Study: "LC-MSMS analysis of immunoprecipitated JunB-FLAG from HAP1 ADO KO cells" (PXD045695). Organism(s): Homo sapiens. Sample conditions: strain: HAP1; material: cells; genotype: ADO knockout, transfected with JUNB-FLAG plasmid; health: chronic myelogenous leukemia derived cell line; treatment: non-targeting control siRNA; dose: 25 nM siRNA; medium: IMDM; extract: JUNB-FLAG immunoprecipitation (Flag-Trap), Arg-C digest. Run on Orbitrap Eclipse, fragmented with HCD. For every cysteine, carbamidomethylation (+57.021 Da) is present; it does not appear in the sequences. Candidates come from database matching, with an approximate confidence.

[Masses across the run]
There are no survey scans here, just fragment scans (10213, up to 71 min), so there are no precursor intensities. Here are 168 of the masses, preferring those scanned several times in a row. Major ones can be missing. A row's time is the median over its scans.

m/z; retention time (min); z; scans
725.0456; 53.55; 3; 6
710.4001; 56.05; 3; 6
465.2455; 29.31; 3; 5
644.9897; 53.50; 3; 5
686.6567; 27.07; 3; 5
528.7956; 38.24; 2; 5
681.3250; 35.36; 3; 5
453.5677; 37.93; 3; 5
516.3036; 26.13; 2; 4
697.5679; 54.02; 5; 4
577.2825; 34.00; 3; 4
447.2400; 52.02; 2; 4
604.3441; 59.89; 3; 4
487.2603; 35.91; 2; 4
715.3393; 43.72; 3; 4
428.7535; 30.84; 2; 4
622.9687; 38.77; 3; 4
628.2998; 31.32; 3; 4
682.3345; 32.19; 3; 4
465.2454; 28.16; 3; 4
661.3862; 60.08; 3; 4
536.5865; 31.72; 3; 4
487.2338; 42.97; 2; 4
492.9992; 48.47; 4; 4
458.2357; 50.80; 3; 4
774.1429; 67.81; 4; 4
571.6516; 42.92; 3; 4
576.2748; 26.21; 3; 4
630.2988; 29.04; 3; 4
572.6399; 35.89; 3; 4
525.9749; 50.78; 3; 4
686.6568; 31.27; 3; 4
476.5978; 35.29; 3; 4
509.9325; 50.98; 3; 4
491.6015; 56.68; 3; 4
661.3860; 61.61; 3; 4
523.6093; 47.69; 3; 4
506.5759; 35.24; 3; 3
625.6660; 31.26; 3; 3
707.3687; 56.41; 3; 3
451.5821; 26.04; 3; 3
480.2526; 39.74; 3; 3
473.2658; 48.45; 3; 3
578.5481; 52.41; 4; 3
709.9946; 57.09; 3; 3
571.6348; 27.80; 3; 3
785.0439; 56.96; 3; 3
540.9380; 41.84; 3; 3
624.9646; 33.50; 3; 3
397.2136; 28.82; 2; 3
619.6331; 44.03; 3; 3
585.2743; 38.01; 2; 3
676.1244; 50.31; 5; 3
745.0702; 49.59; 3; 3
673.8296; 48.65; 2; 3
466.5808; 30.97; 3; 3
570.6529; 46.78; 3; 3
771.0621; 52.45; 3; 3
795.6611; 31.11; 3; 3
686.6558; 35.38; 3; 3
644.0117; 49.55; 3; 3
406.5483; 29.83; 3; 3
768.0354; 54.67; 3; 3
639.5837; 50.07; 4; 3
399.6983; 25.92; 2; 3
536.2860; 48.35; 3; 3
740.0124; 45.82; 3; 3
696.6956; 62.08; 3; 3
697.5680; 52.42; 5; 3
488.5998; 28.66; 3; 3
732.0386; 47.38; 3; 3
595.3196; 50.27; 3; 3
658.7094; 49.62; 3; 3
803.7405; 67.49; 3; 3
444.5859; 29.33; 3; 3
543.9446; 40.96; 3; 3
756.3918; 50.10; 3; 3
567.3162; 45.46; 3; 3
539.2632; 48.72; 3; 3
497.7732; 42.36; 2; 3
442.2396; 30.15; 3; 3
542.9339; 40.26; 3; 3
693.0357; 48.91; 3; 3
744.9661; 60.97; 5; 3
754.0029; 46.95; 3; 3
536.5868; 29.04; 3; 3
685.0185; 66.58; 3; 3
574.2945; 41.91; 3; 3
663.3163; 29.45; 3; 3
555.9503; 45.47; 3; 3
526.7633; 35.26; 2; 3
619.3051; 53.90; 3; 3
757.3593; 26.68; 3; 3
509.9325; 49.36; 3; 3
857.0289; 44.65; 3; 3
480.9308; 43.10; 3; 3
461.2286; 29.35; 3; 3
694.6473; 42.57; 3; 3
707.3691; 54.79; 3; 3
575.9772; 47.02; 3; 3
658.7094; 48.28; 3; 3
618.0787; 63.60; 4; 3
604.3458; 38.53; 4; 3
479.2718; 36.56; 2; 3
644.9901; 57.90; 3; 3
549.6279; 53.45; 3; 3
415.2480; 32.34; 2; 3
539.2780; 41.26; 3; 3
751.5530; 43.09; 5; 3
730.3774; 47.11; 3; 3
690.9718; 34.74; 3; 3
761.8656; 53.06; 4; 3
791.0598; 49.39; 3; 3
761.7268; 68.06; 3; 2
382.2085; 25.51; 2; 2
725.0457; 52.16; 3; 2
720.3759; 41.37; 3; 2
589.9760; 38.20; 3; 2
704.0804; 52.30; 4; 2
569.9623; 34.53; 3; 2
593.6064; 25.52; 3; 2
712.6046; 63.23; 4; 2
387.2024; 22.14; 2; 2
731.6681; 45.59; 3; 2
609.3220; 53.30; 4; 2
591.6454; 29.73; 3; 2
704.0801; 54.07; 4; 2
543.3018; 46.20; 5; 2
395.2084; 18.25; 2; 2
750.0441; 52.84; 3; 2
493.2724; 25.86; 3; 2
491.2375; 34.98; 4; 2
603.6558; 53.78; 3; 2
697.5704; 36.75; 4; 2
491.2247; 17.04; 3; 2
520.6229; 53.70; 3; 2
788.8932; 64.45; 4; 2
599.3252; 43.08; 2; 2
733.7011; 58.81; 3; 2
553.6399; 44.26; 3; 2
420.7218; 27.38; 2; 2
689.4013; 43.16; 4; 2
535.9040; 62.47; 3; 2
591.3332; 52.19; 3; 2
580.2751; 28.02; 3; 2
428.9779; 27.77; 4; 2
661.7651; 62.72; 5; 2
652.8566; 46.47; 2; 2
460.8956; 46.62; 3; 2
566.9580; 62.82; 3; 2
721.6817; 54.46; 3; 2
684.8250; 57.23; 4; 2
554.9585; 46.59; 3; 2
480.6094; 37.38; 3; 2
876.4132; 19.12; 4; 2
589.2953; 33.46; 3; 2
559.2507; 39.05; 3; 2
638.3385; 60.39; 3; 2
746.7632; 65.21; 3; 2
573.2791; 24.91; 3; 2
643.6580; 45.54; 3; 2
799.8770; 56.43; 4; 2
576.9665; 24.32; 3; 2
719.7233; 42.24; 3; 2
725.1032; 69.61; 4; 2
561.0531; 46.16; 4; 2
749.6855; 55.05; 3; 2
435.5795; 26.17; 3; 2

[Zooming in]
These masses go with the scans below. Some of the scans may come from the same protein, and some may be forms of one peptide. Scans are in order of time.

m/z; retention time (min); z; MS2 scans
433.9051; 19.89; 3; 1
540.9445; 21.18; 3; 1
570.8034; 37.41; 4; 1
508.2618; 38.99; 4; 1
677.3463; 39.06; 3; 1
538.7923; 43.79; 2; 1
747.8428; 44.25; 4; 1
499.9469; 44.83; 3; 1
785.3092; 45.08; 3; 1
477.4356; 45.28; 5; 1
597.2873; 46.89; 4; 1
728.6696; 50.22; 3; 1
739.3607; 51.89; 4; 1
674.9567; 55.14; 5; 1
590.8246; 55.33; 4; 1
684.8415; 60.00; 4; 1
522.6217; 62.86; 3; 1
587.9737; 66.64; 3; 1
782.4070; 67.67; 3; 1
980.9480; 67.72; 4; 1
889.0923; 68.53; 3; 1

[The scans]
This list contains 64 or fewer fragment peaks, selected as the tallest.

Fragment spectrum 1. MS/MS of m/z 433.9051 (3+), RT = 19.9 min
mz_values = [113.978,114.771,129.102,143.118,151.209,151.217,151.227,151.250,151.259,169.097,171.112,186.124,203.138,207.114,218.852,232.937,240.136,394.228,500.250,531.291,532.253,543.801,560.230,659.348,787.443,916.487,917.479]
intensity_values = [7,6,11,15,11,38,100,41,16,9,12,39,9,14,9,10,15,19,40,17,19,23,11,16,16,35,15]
Explained peaks: y4 531.29 | y5 659.35 | y6 787.44 | y6^2 394.23 | y7 916.49 | y9^2 543.80 | a2 186.12 | int. EKQN 500.25
Plausible peptides:
  NVAVEKQNLER	99%

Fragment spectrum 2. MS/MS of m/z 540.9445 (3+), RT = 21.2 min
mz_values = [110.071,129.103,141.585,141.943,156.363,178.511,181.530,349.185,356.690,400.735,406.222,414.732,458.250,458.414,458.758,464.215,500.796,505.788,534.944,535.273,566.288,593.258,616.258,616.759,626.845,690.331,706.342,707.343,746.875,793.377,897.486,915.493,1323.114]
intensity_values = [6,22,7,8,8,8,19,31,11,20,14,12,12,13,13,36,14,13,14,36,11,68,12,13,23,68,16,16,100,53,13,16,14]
Explained peaks: y3 349.19 | y4 464.22 | y5 593.26 | y6 706.34 | y7 793.38 | y12^2 690.33 | y13^2 746.88 | b7^2 414.73 | b8 915.49 | b8^2 458.25 | b6-NH3^2 356.69 | b7-NH3^2 406.22 | b8-H2O 897.49 | b9-H2O^2 505.79 | precursor-H2O^3 534.94 | precursor-NH3^3 535.27
Plausible peptides:
  KISRDEVSLEDSSR	99%

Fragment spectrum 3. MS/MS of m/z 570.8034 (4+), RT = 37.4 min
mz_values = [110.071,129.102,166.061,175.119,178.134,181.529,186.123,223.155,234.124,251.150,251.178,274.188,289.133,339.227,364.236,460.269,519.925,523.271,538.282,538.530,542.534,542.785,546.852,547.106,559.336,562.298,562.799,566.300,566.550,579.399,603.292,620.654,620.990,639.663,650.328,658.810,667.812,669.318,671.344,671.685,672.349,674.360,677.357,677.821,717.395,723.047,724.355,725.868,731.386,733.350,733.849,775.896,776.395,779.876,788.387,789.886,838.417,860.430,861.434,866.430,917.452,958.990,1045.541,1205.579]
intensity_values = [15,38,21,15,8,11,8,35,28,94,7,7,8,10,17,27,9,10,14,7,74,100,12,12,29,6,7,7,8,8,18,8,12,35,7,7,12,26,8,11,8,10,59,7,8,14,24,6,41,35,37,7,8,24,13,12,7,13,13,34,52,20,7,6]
Explained peaks: y1 175.12 | y2 274.19 | y3 460.27 | y4 559.34 | y5 674.36 | y6 731.39 | y7 860.43 | y8 917.45 | y9 1045.54 | y9^2 523.27 | y10 1205.58 | y10^2 603.29 | y11^2 667.81 | y12^2 724.36 | y13^2 788.39 | y15^2 866.43 | y16^3 620.65 | y17^2 958.99 | y17^3 639.66 | y18^3 677.36 | y19^3 723.05 | y19^4 542.53 | b2 251.15 | b3 364.24 | b16^2 861.43 | y11-H2O^2 658.81 | y13-NH3^2 779.88 | a2 223.16 | precursor-H2O^4 566.30 | precursor-NH3^4 566.55 | int. GK 186.12 | int. CK 289.13 | immonium H 110.07 | y19^4+i 542.79 | y16^3+i 620.99
Plausible peptides:
  LHIGKGVQLECKGEGDVWVR	99%

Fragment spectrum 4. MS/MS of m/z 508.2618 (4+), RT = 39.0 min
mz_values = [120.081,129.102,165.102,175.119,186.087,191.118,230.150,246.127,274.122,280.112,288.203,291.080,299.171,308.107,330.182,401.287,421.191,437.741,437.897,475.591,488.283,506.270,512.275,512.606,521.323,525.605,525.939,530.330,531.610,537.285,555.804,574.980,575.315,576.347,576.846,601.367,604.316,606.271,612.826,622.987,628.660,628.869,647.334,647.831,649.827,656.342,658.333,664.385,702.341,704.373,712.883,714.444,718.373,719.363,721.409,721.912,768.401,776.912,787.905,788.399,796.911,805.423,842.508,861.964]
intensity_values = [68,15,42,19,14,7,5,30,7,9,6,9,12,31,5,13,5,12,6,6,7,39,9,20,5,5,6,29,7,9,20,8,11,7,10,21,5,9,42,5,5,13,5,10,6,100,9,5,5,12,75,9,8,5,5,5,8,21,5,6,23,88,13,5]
Explained peaks: y1 175.12 | y4 488.28 | y6 718.37 | y7^2 437.74 | y8^2 506.27 | y9^2 555.80 | y10^2 612.83 | y11^2 656.34 | y11^3 437.90 | y12^2 712.88 | y12^3 475.59 | y13^2 776.91 | y14^2 805.42 | y14^3 537.29 | y15^2 861.96 | y15^3 574.98 | b2 308.11 | b3 421.19 | b5 606.27 | y10-NH3^2 604.32 | y11-H2O^2 647.33 | y12-NH3^2 704.37 | y13-NH3^2 768.40 | y14-NH3^2 796.91 | b11-H2O^2 647.83 | a2 280.11 | int. GQ 186.09 | int. CL-CO 246.13 | int. CL 274.12 | int. LGQ 299.17 | immonium F 120.08 | y15^3+i 575.32
Plausible peptides:
  FCLGQLSNVHRTEAIER	99%
Probable second peptide in the scan: TKQTENASQAKQLAELLR (4+), giving b2 230.15 | y2 288.20 | y3 401.29 | y4 530.33 | y5 601.37 | b6 702.34 | y7 842.51

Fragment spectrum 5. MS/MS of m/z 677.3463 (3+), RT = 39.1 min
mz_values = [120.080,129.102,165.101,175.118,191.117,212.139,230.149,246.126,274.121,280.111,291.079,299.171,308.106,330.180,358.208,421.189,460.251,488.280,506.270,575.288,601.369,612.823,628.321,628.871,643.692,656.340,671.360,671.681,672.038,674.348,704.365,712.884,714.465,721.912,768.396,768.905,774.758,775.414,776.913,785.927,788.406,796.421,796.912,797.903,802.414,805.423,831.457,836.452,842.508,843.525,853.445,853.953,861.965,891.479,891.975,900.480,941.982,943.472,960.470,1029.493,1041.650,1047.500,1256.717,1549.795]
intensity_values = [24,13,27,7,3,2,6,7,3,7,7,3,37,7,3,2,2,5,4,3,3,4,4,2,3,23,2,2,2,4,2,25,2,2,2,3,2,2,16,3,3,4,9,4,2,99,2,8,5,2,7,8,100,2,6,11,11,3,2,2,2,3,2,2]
Same neutral mass as scan 4, in a different charge state and at about the same time. Recurring here: scan 4's y4, y8^2, y10^2, y11^2, y12^2, y13^2, y14^2 and y15^2.
Explained peaks: y1 175.12 | y4 488.28 | y8^2 506.27 | y10^2 612.82 | y11^2 656.34 | y12^2 712.88 | y13^2 776.91 | y14^2 805.42 | y15^2 861.97 | y16^2 941.98 | y16^3 628.32 | b2 308.11 | b3 421.19 | y12-NH3^2 704.37 | y13-NH3^2 768.40 | y14-H2O^2 796.42 | y14-NH3^2 796.91 | y15-NH3^2 853.45 | a2 280.11 | int. CL-CO 246.13 | int. CL 274.12 | int. LGQ 299.17 | immonium F 120.08 | y13-NH3^2+i 768.91 | y15-NH3^2+i 853.95
Plausible peptides:
  FCLGQLSNVHRTEAIER	99%
Probable second peptide in the scan: NLHQSGFSLSGTQVDEGVR (3+), giving y4 460.25 | y6 674.35 | y9 960.47 | y10 1047.50

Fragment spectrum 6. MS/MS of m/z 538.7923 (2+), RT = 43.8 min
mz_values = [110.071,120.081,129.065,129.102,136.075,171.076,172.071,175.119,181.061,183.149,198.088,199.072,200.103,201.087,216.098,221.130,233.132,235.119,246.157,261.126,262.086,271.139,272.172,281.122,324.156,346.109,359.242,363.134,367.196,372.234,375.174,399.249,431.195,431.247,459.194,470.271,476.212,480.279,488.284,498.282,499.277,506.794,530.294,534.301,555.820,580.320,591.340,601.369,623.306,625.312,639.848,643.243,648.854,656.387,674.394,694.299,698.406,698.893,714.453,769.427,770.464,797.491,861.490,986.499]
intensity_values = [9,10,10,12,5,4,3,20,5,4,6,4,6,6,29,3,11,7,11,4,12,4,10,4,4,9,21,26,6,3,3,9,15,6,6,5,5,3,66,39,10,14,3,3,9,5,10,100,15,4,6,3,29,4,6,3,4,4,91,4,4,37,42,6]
Explained peaks: y1 175.12 | y2 246.16 | y3 359.24 | y4 488.28 | y5 601.37 | y6 714.45 | y7 861.49 | y7^2 431.25 | b2 216.10 | b3 363.13 | y4-H2O 470.27 | y7-CH4SO 797.49 | y7-CH4SO^2 399.25 | b2-H2O 198.09 | b2-NH3 199.07 | b3-NH3 346.11 | b4-NH3 459.19 | precursor-CH4SO^2 506.79 | int. M[+15.9949]L-CO 233.13 | int. M[+15.9949]L 261.13 | int. NM[+15.9949] 262.09
Plausible peptides:
  TNM[+15.9949]LLELAR	99%

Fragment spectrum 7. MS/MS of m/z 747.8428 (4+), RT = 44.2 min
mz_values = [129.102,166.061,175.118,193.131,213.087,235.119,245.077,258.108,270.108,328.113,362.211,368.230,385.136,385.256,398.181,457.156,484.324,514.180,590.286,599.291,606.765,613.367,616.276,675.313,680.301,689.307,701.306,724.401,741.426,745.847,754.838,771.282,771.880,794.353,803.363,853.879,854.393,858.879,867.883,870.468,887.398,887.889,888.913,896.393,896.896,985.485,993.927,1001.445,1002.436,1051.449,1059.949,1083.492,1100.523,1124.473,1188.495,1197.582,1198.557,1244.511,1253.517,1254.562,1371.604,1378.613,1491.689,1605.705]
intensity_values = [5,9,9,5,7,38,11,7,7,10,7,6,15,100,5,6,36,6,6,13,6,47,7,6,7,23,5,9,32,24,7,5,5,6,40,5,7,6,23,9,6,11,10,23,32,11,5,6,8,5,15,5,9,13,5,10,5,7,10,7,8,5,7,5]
Explained peaks: nothing assigned
Plausible peptides: none found

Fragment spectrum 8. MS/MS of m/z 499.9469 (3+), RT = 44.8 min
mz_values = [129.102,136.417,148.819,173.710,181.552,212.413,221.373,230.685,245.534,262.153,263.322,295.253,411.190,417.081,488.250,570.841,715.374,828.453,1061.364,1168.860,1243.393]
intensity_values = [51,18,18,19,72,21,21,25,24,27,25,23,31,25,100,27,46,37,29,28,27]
Explained peaks: y2 262.15 | y4 488.25 | y6 715.37 | y7 828.45 | y10^2 570.84 | b4-H2O 411.19
Plausible peptides:
  EEVALKINLPESR	90%

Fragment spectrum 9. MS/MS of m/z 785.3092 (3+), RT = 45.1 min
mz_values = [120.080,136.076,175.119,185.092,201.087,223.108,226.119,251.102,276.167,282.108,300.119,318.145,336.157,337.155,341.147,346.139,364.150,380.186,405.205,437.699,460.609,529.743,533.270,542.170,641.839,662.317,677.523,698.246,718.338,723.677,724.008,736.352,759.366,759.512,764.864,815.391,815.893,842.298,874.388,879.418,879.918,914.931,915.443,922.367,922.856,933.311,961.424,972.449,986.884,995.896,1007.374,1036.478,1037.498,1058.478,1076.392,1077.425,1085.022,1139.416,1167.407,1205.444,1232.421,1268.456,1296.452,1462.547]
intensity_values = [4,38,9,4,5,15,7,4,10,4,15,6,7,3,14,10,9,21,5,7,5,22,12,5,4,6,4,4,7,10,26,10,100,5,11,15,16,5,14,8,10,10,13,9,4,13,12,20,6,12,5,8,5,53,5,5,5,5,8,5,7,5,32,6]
Explained peaks: y1 175.12 | y2 276.17 | y3 405.21 | y4 533.27 | y5 662.32 | y6 759.37 | y6^2 380.19 | y7 874.39 | y7^2 437.70 | y8 961.42 | y9 1058.48 | y9^2 529.74 | y16^2 995.90 | y17^2 1077.43 | b2 201.09 | b3 364.15 | b8 1007.37 | b9 1167.41 | b10 1296.45 | y16-H2O^2 986.88 | b3-H2O 346.14 | a3 336.16 | a9 1139.42 | a10 1268.46 | int. PS 185.09 | int. SY-CO 223.11 | int. SY 251.10 | int. PSD-H2O 282.11 | int. PSD 300.12 | int. EHDC 542.17 | immonium F 120.08 | immonium Y 136.08
Plausible peptides:
  [+42.0106]-ASYFDEHDCEPSDPEQETR	99%

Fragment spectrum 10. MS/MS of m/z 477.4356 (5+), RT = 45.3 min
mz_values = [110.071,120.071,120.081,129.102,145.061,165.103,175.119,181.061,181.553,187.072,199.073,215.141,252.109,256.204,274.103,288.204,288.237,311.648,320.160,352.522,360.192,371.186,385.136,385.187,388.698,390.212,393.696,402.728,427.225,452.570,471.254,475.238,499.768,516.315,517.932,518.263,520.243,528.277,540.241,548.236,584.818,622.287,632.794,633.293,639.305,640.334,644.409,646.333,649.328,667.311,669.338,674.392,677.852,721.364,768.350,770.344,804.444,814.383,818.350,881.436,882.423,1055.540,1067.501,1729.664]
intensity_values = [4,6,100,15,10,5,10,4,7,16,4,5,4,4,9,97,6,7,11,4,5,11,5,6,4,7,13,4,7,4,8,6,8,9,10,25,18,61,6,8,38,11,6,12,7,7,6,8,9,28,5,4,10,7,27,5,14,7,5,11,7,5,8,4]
Explained peaks: y1 175.12 | y2 288.20 | y4 516.32 | y5 644.41 | y6 804.44 | y6^2 402.73 | y7^2 471.25 | y8^2 499.77 | y9 1055.54 | y9^2 528.28 | y9^3 352.52 | y10^2 584.82 | y10^3 390.21 | y11^2 649.33 | y12^2 677.85 | y13^2 721.36 | b4 520.24 | b5 667.31 | b6 814.38 | y11-H2O^2 640.33 | y12-NH3^2 669.34 | b4-NH3^2 252.11 | int. SG 145.06 | int. GE 187.07 | int. SGE 274.10 | immonium H 110.07 | immonium F 120.08
Plausible peptides:
  FKEDFFQSGEIGGHCKLDIR	99%

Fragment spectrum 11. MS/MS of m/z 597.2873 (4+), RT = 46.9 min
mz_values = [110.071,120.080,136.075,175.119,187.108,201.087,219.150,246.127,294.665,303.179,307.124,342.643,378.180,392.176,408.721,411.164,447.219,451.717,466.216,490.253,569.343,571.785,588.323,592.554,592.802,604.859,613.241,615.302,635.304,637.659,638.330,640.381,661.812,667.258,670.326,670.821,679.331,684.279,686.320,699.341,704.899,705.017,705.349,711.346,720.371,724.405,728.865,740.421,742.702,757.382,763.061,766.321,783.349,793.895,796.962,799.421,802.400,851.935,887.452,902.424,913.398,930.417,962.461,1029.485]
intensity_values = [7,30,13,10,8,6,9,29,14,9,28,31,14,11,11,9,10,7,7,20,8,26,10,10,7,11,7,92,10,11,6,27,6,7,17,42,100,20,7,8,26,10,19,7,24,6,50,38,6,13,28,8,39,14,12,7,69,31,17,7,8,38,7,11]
Explained peaks: y1 175.12 | y3 303.18 | y5 588.32 | y5^2 294.67 | y7^2 408.72 | y8^2 490.25 | y9^2 571.79 | y10^2 615.30 | y11^2 679.33 | y12^2 728.87 | y13^2 802.40 | y14^2 851.94 | y15^2 887.45 | y16^3 637.66 | y18^3 705.02 | y19^3 742.70 | b5 613.24 | b5^2 307.12 | b6 684.28 | b6^2 342.64 | b7 783.35 | b7^2 392.18 | b8 930.42 | b9 1029.49 | y6-NH3 686.32 | y11-H2O^2 670.33 | y11-NH3^2 670.82 | a2 246.13 | a8 902.42 | int. EA 201.09 | int. SDHA 411.16 | immonium H 110.07 | immonium F 120.08 | immonium Y 136.08 | y18^3+i 705.35
Plausible peptides:
  CLSDHAVFVQSYYLDREAGR	99%

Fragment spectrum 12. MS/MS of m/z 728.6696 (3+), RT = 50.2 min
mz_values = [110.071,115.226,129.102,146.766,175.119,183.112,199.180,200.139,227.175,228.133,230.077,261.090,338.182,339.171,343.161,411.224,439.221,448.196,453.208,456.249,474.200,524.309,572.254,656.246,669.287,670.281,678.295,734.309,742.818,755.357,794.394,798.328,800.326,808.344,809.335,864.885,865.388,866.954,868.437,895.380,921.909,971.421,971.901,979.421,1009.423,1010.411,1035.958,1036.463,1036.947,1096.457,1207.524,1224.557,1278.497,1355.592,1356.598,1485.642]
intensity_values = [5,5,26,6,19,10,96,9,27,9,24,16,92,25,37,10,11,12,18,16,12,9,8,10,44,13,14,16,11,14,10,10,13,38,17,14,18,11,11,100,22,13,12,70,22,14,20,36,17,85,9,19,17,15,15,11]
Explained peaks: y1 175.12 | y2 338.18 | y3 453.21 | y5 669.29 | y6 798.33 | y7 895.38 | y7^2 448.20 | y8 1009.42 | y9 1096.46 | y10 1224.56 | y11 1355.59 | y11^2 678.30 | y12^2 742.82 | y13^2 808.34 | y14^2 864.89 | y15^2 921.91 | y16^2 979.42 | y17^2 1035.96 | b2 227.18 | b4 456.25 | y10-NH3 1207.52 | y12-NH3^2 734.31 | b4-NH3 439.22 | a2 199.18 | int. NL-CO 200.14 | int. NL 228.13 | int. DN 230.08 | int. ME 261.09 | int. LDN 343.16 | int. DNLM 474.20 | y14^2+i 865.39 | y17^2+i 1036.46 | y11+i 1356.60
Plausible peptides:
  ILDNLMEMKSNPETDDYR	99%

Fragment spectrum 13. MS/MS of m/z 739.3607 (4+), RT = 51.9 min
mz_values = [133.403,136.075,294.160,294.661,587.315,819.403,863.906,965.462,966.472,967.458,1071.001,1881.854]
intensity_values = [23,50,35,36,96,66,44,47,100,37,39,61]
Explained peaks: y5 587.32 | y5^2 294.16 | y17^2 863.91 | b7 819.40 | b8 966.47 | immonium Y 136.08
Plausible peptides:
  RLEEYGAFYVGGSKASPDPDLDPDLSR	60%
  something else	40%

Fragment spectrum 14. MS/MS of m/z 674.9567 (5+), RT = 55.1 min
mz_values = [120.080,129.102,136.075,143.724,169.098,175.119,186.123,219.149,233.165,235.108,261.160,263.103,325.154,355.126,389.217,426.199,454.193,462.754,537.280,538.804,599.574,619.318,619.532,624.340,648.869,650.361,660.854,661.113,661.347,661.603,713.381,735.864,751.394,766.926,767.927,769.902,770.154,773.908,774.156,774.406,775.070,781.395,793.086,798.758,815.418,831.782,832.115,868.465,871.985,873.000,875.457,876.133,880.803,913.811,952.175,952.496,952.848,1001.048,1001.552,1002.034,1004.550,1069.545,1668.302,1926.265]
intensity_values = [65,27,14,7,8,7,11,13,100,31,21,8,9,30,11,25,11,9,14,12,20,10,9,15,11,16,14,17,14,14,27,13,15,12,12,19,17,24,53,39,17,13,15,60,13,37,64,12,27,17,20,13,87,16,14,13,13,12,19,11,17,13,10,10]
Explained peaks: y1 175.12 | y5 537.28 | y6 650.36 | y9 1004.55 | y14^2 766.93 | y16^2 871.99 | y19^2 1001.05 | y20^3 713.38 | y21^3 751.39 | y22^3 775.07 | y23^3 798.76 | y24^3 831.78 | y25^3 880.80 | y26^3 913.81 | b2 261.16 | b3 389.22 | a2 233.17 | int. AP 169.10 | int. SF 235.11 | immonium F 120.08 | y24^3+i 832.12 | y19^2+i 1001.55
Plausible peptides:
  FIQENVFVAANHNGSPLSIKEAPKELSFGAR	99%

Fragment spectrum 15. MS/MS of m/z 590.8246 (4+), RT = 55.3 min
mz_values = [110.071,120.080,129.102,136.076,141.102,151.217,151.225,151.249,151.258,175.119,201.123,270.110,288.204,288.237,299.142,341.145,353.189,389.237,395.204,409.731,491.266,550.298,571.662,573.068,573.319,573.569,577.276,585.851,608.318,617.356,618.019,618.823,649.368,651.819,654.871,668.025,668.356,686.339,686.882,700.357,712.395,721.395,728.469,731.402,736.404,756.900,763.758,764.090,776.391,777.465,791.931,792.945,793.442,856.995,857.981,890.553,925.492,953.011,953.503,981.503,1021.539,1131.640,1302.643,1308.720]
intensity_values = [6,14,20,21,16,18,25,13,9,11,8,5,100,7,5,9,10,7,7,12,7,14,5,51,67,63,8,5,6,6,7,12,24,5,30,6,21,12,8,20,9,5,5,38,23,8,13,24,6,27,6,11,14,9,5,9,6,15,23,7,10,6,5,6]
Explained peaks: y1 175.12 | y2 288.20 | y4 550.30 | y5 649.37 | y6 777.47 | y6^2 389.24 | y7 890.55 | y11 1308.72 | y11^2 654.87 | y12^2 736.40 | y12^3 491.27 | y13^2 792.95 | y14^2 857.00 | y14^3 571.66 | y15^3 617.36 | y18^3 712.40 | y19^3 731.40 | y20^3 763.76 | y20^4 573.07 | b4 341.15 | b12^2 618.82 | a2 141.10 | int. PGD 270.11 | int. PGDAVH 577.28 | immonium H 110.07 | immonium F 120.08 | immonium Y 136.08 | y20^4+i 573.32 | y20^4+2i 573.57 | y20^3+i 764.09 | y13^2+i 793.44
Plausible peptides:
  APGDAVHKIYPSAYIKVFDLR	99%

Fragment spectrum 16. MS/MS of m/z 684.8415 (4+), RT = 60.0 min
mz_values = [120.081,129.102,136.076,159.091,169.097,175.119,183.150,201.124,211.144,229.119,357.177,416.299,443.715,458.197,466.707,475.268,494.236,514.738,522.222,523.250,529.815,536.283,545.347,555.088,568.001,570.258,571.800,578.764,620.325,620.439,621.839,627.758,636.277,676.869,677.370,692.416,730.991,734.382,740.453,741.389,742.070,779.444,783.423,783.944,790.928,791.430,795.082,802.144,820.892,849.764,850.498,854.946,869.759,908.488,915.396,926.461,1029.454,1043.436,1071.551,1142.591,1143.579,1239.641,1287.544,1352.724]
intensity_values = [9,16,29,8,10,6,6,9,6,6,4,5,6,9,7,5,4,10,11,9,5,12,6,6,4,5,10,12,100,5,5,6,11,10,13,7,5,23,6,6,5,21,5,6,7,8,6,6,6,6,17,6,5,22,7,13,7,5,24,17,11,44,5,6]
Explained peaks: y1 175.12 | y3 416.30 | y4 545.35 | y5 692.42 | y6 779.44 | y7 908.49 | y8 1071.55 | y8^2 536.28 | y9 1142.59 | y9^2 571.80 | y10 1239.64 | y10^2 620.33 | y11 1352.72 | y11^2 676.87 | y12^2 734.38 | y13^2 790.93 | y14^2 854.95 | b2 211.14 | b9^2 514.74 | b10^2 578.76 | b10-NH3^2 570.26 | a2 183.15 | int. PA 169.10 | int. LD-CO 201.12 | int. LD 229.12 | int. QLD 357.18 | int. PSAHT 494.24 | immonium F 120.08 | immonium Y 136.08 | y11^2+i 677.37 | y13^2+i 791.43
Plausible peptides:
  LPSAHTCFNQLDLPAYESFEKLR	99%

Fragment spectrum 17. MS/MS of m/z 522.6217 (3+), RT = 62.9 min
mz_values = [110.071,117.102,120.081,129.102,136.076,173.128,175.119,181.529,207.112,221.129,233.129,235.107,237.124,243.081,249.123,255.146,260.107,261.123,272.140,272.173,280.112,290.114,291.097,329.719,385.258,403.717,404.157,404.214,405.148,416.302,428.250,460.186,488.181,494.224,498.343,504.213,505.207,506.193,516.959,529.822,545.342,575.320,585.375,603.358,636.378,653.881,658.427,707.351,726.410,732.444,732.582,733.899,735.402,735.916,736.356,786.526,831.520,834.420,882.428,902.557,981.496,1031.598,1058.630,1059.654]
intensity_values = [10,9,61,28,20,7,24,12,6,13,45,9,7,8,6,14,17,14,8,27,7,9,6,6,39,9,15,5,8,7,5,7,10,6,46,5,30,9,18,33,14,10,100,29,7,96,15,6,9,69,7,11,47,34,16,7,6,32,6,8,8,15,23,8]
Explained peaks: y1 175.12 | y2 272.17 | y3 385.26 | y4 498.34 | y5 585.38 | y6 732.44 | y7 831.52 | y8 902.56 | y9 1031.60 | y11^2 653.88 | y12^2 733.90 | b2 260.11 | b7 834.42 | b8 981.50 | y2-NH3 255.15 | int. FS-CO 207.11 | int. FS 235.11 | int. KEAV 428.25 | immonium F 120.08
Plausible peptides:
  VCFKEAVFSLLPR	99%

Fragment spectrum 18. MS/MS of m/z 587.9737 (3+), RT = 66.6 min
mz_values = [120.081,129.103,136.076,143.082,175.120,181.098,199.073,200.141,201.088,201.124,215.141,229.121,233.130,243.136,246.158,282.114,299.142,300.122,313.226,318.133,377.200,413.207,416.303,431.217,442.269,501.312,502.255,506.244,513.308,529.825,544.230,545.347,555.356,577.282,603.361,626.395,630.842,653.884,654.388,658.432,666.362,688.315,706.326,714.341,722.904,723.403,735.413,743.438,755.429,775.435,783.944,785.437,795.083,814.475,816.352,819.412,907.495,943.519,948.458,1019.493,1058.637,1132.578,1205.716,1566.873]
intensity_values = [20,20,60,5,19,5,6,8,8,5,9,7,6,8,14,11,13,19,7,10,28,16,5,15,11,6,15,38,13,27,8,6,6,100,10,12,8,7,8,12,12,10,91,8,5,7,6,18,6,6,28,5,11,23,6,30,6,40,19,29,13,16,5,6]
Explained peaks: y1 175.12 | y2 246.16 | y3 377.20 | y4 506.24 | y5 577.28 | y6 706.33 | y7 819.41 | y8 948.46 | y9 1019.49 | y10 1132.58 | y11^2 630.84 | y12^2 666.36 | y13^2 722.90 | b3 318.13 | b4 431.22 | b5 502.26 | b7 743.44 | b8 814.48 | b9 943.52 | y6-H2O 688.32 | b2-H2O 199.07 | b3-H2O 300.12 | b4-H2O 413.21 | int. AK 200.14 | int. AE 201.09 | int. TL 215.14 | int. EI 243.14 | int. LAK 313.23 | int. KIAE 442.27 | y13^2+i 723.40
Plausible peptides:
  [+42.0106]-SSTLAKIAEIEAEMAR	99%

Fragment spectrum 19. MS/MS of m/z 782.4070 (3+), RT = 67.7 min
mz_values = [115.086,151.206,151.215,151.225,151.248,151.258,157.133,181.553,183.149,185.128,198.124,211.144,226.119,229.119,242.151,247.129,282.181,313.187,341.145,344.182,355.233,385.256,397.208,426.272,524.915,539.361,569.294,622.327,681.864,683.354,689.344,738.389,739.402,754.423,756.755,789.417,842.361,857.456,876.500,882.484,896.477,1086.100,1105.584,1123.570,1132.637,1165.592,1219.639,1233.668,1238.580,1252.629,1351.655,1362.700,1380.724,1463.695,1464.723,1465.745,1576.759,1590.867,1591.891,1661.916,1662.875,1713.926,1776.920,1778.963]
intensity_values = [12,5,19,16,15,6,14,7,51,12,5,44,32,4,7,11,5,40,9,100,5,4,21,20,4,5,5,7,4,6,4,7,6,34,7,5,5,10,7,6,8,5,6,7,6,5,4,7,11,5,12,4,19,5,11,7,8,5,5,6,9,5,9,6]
Explained peaks: y2 247.13 | y3 344.18 | y5 569.29 | b2 185.13 | b3 313.19 | b4 426.27 | b5 539.36 | b8 882.48 | b10 1132.64 | b12 1380.72 | b14 1590.87 | b16 1776.92 | y2-H2O 229.12 | b12-H2O 1362.70 | b12-H2O^2 681.86 | a2 157.13 | int. PIA 282.18 | int. DPQ 341.15 | int. LQL 355.23 | int. PIAD 397.21
Plausible peptides:
  ALQLLDEVLHTM[+15.9949]PIADPQPLD	99%

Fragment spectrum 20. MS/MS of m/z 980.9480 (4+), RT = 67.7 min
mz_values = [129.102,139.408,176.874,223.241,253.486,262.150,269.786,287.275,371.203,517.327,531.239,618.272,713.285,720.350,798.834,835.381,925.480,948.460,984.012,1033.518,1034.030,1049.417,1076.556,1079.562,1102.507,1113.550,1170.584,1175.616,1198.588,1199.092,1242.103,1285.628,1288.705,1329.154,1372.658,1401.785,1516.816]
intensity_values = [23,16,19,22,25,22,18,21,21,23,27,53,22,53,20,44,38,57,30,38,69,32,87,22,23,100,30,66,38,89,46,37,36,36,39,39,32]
Explained peaks: y2 262.15 | y6 720.35 | y7 835.38 | y8 948.46 | y9 1076.56 | y10 1175.62 | y11 1288.71 | y12 1401.79 | y13 1516.82 | y15^2 925.48 | y17^2 1033.52 | y18^2 1113.55 | y20^2 1198.59 | y21^2 1242.10 | y22^2 1285.63 | y23^2 1329.15 | y24^2 1372.66 | b4 371.20 | b5 531.24 | b6 618.27 | b10 1049.42 | y20^2+i 1199.09
Plausible peptides:
  GNKACSPCSSQSSSSGICTDFWDLLVKLDNMNVSR	99%

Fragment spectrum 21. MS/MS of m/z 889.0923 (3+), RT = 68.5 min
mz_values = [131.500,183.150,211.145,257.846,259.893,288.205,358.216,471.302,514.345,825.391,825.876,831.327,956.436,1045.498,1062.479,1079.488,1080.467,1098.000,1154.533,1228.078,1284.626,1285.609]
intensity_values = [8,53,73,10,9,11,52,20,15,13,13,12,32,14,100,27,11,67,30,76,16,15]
Explained peaks: nothing assigned
Plausible peptides: not identified

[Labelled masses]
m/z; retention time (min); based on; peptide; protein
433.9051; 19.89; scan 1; NVAVEKQNLER; STIM2
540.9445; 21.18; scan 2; KISRDEVSLEDSSR; STIM2
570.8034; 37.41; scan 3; LHIGKGVQLECKGEGDVWVR; SMAD4
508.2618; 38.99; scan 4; FCLGQLSNVHRTEAIER; SMAD4
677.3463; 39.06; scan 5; FCLGQLSNVHRTEAIER; SMAD4
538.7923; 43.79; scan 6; TNM[+15.9949]LLELAR; RNF181
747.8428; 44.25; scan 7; not assigned; -
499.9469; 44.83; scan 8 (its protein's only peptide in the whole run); EEVALKINLPESR; CRX (or a close relative) (rests on one peptide)
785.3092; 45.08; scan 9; [+42.0106]-ASYFDEHDCEPSDPEQETR; RNF181
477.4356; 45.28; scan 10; FKEDFFQSGEIGGHCKLDIR; EOGT
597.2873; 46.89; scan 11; CLSDHAVFVQSYYLDREAGR; SMAD4
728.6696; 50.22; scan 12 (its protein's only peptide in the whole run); ILDNLMEMKSNPETDDYR; SCFD1 (rests on one peptide)
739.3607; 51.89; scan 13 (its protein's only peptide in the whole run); RLEEYGAFYVGGSKASPDPDLDPDLSR (uncertain); DPH2, if the peptide is right (rests on one peptide)
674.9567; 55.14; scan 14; FIQENVFVAANHNGSPLSIKEAPKELSFGAR; UMPS
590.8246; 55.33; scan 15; APGDAVHKIYPSAYIKVFDLR; SMAD4
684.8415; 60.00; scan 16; LPSAHTCFNQLDLPAYESFEKLR; HUWE1
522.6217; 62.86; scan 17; VCFKEAVFSLLPR; EOGT
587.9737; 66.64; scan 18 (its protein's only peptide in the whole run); [+42.0106]-SSTLAKIAEIEAEMAR; DRG1 (rests on one peptide)
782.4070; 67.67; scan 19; ALQLLDEVLHTM[+15.9949]PIADPQPLD; SMAD4
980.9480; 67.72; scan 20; GNKACSPCSSQSSSSGICTDFWDLLVKLDNMNVSR; HUWE1
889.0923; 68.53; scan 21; not assigned; -

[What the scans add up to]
- Scans 1 and 2: 2 peptides of Stromal interaction molecule 2 (STIM2, Q9P246). These scans cover residues 278-288 and 624-637 of its 746 residues.
- Scans 3, 4, 5, 11, 15 and 19: 5 peptides of Mothers against decapentaplegic homolog 4 (SMAD4, Q13485). These scans cover residues 362-378, 381-441 and 532-552 of its 552 residues.
- Scans 6 and 9: 2 peptides of E3 ubiquitin-protein ligase RNF181 (RNF181, Q9P0P0). These scans cover residues 2-29 of its 153 residues.
- Scans 10 and 17: 2 peptides of EGF domain-specific O-linked N-acetylglucosamine transferase (EOGT, Q5NDL2). These scans cover residues 173-192 and 309-321 of its 527 residues.
- Scans 16 and 20: 2 peptides of E3 ubiquitin-protein ligase HUWE1 (HUWE1, Q7Z6Z7). These scans cover residues 3368-3402 and 4335-4357 of its 4374 residues.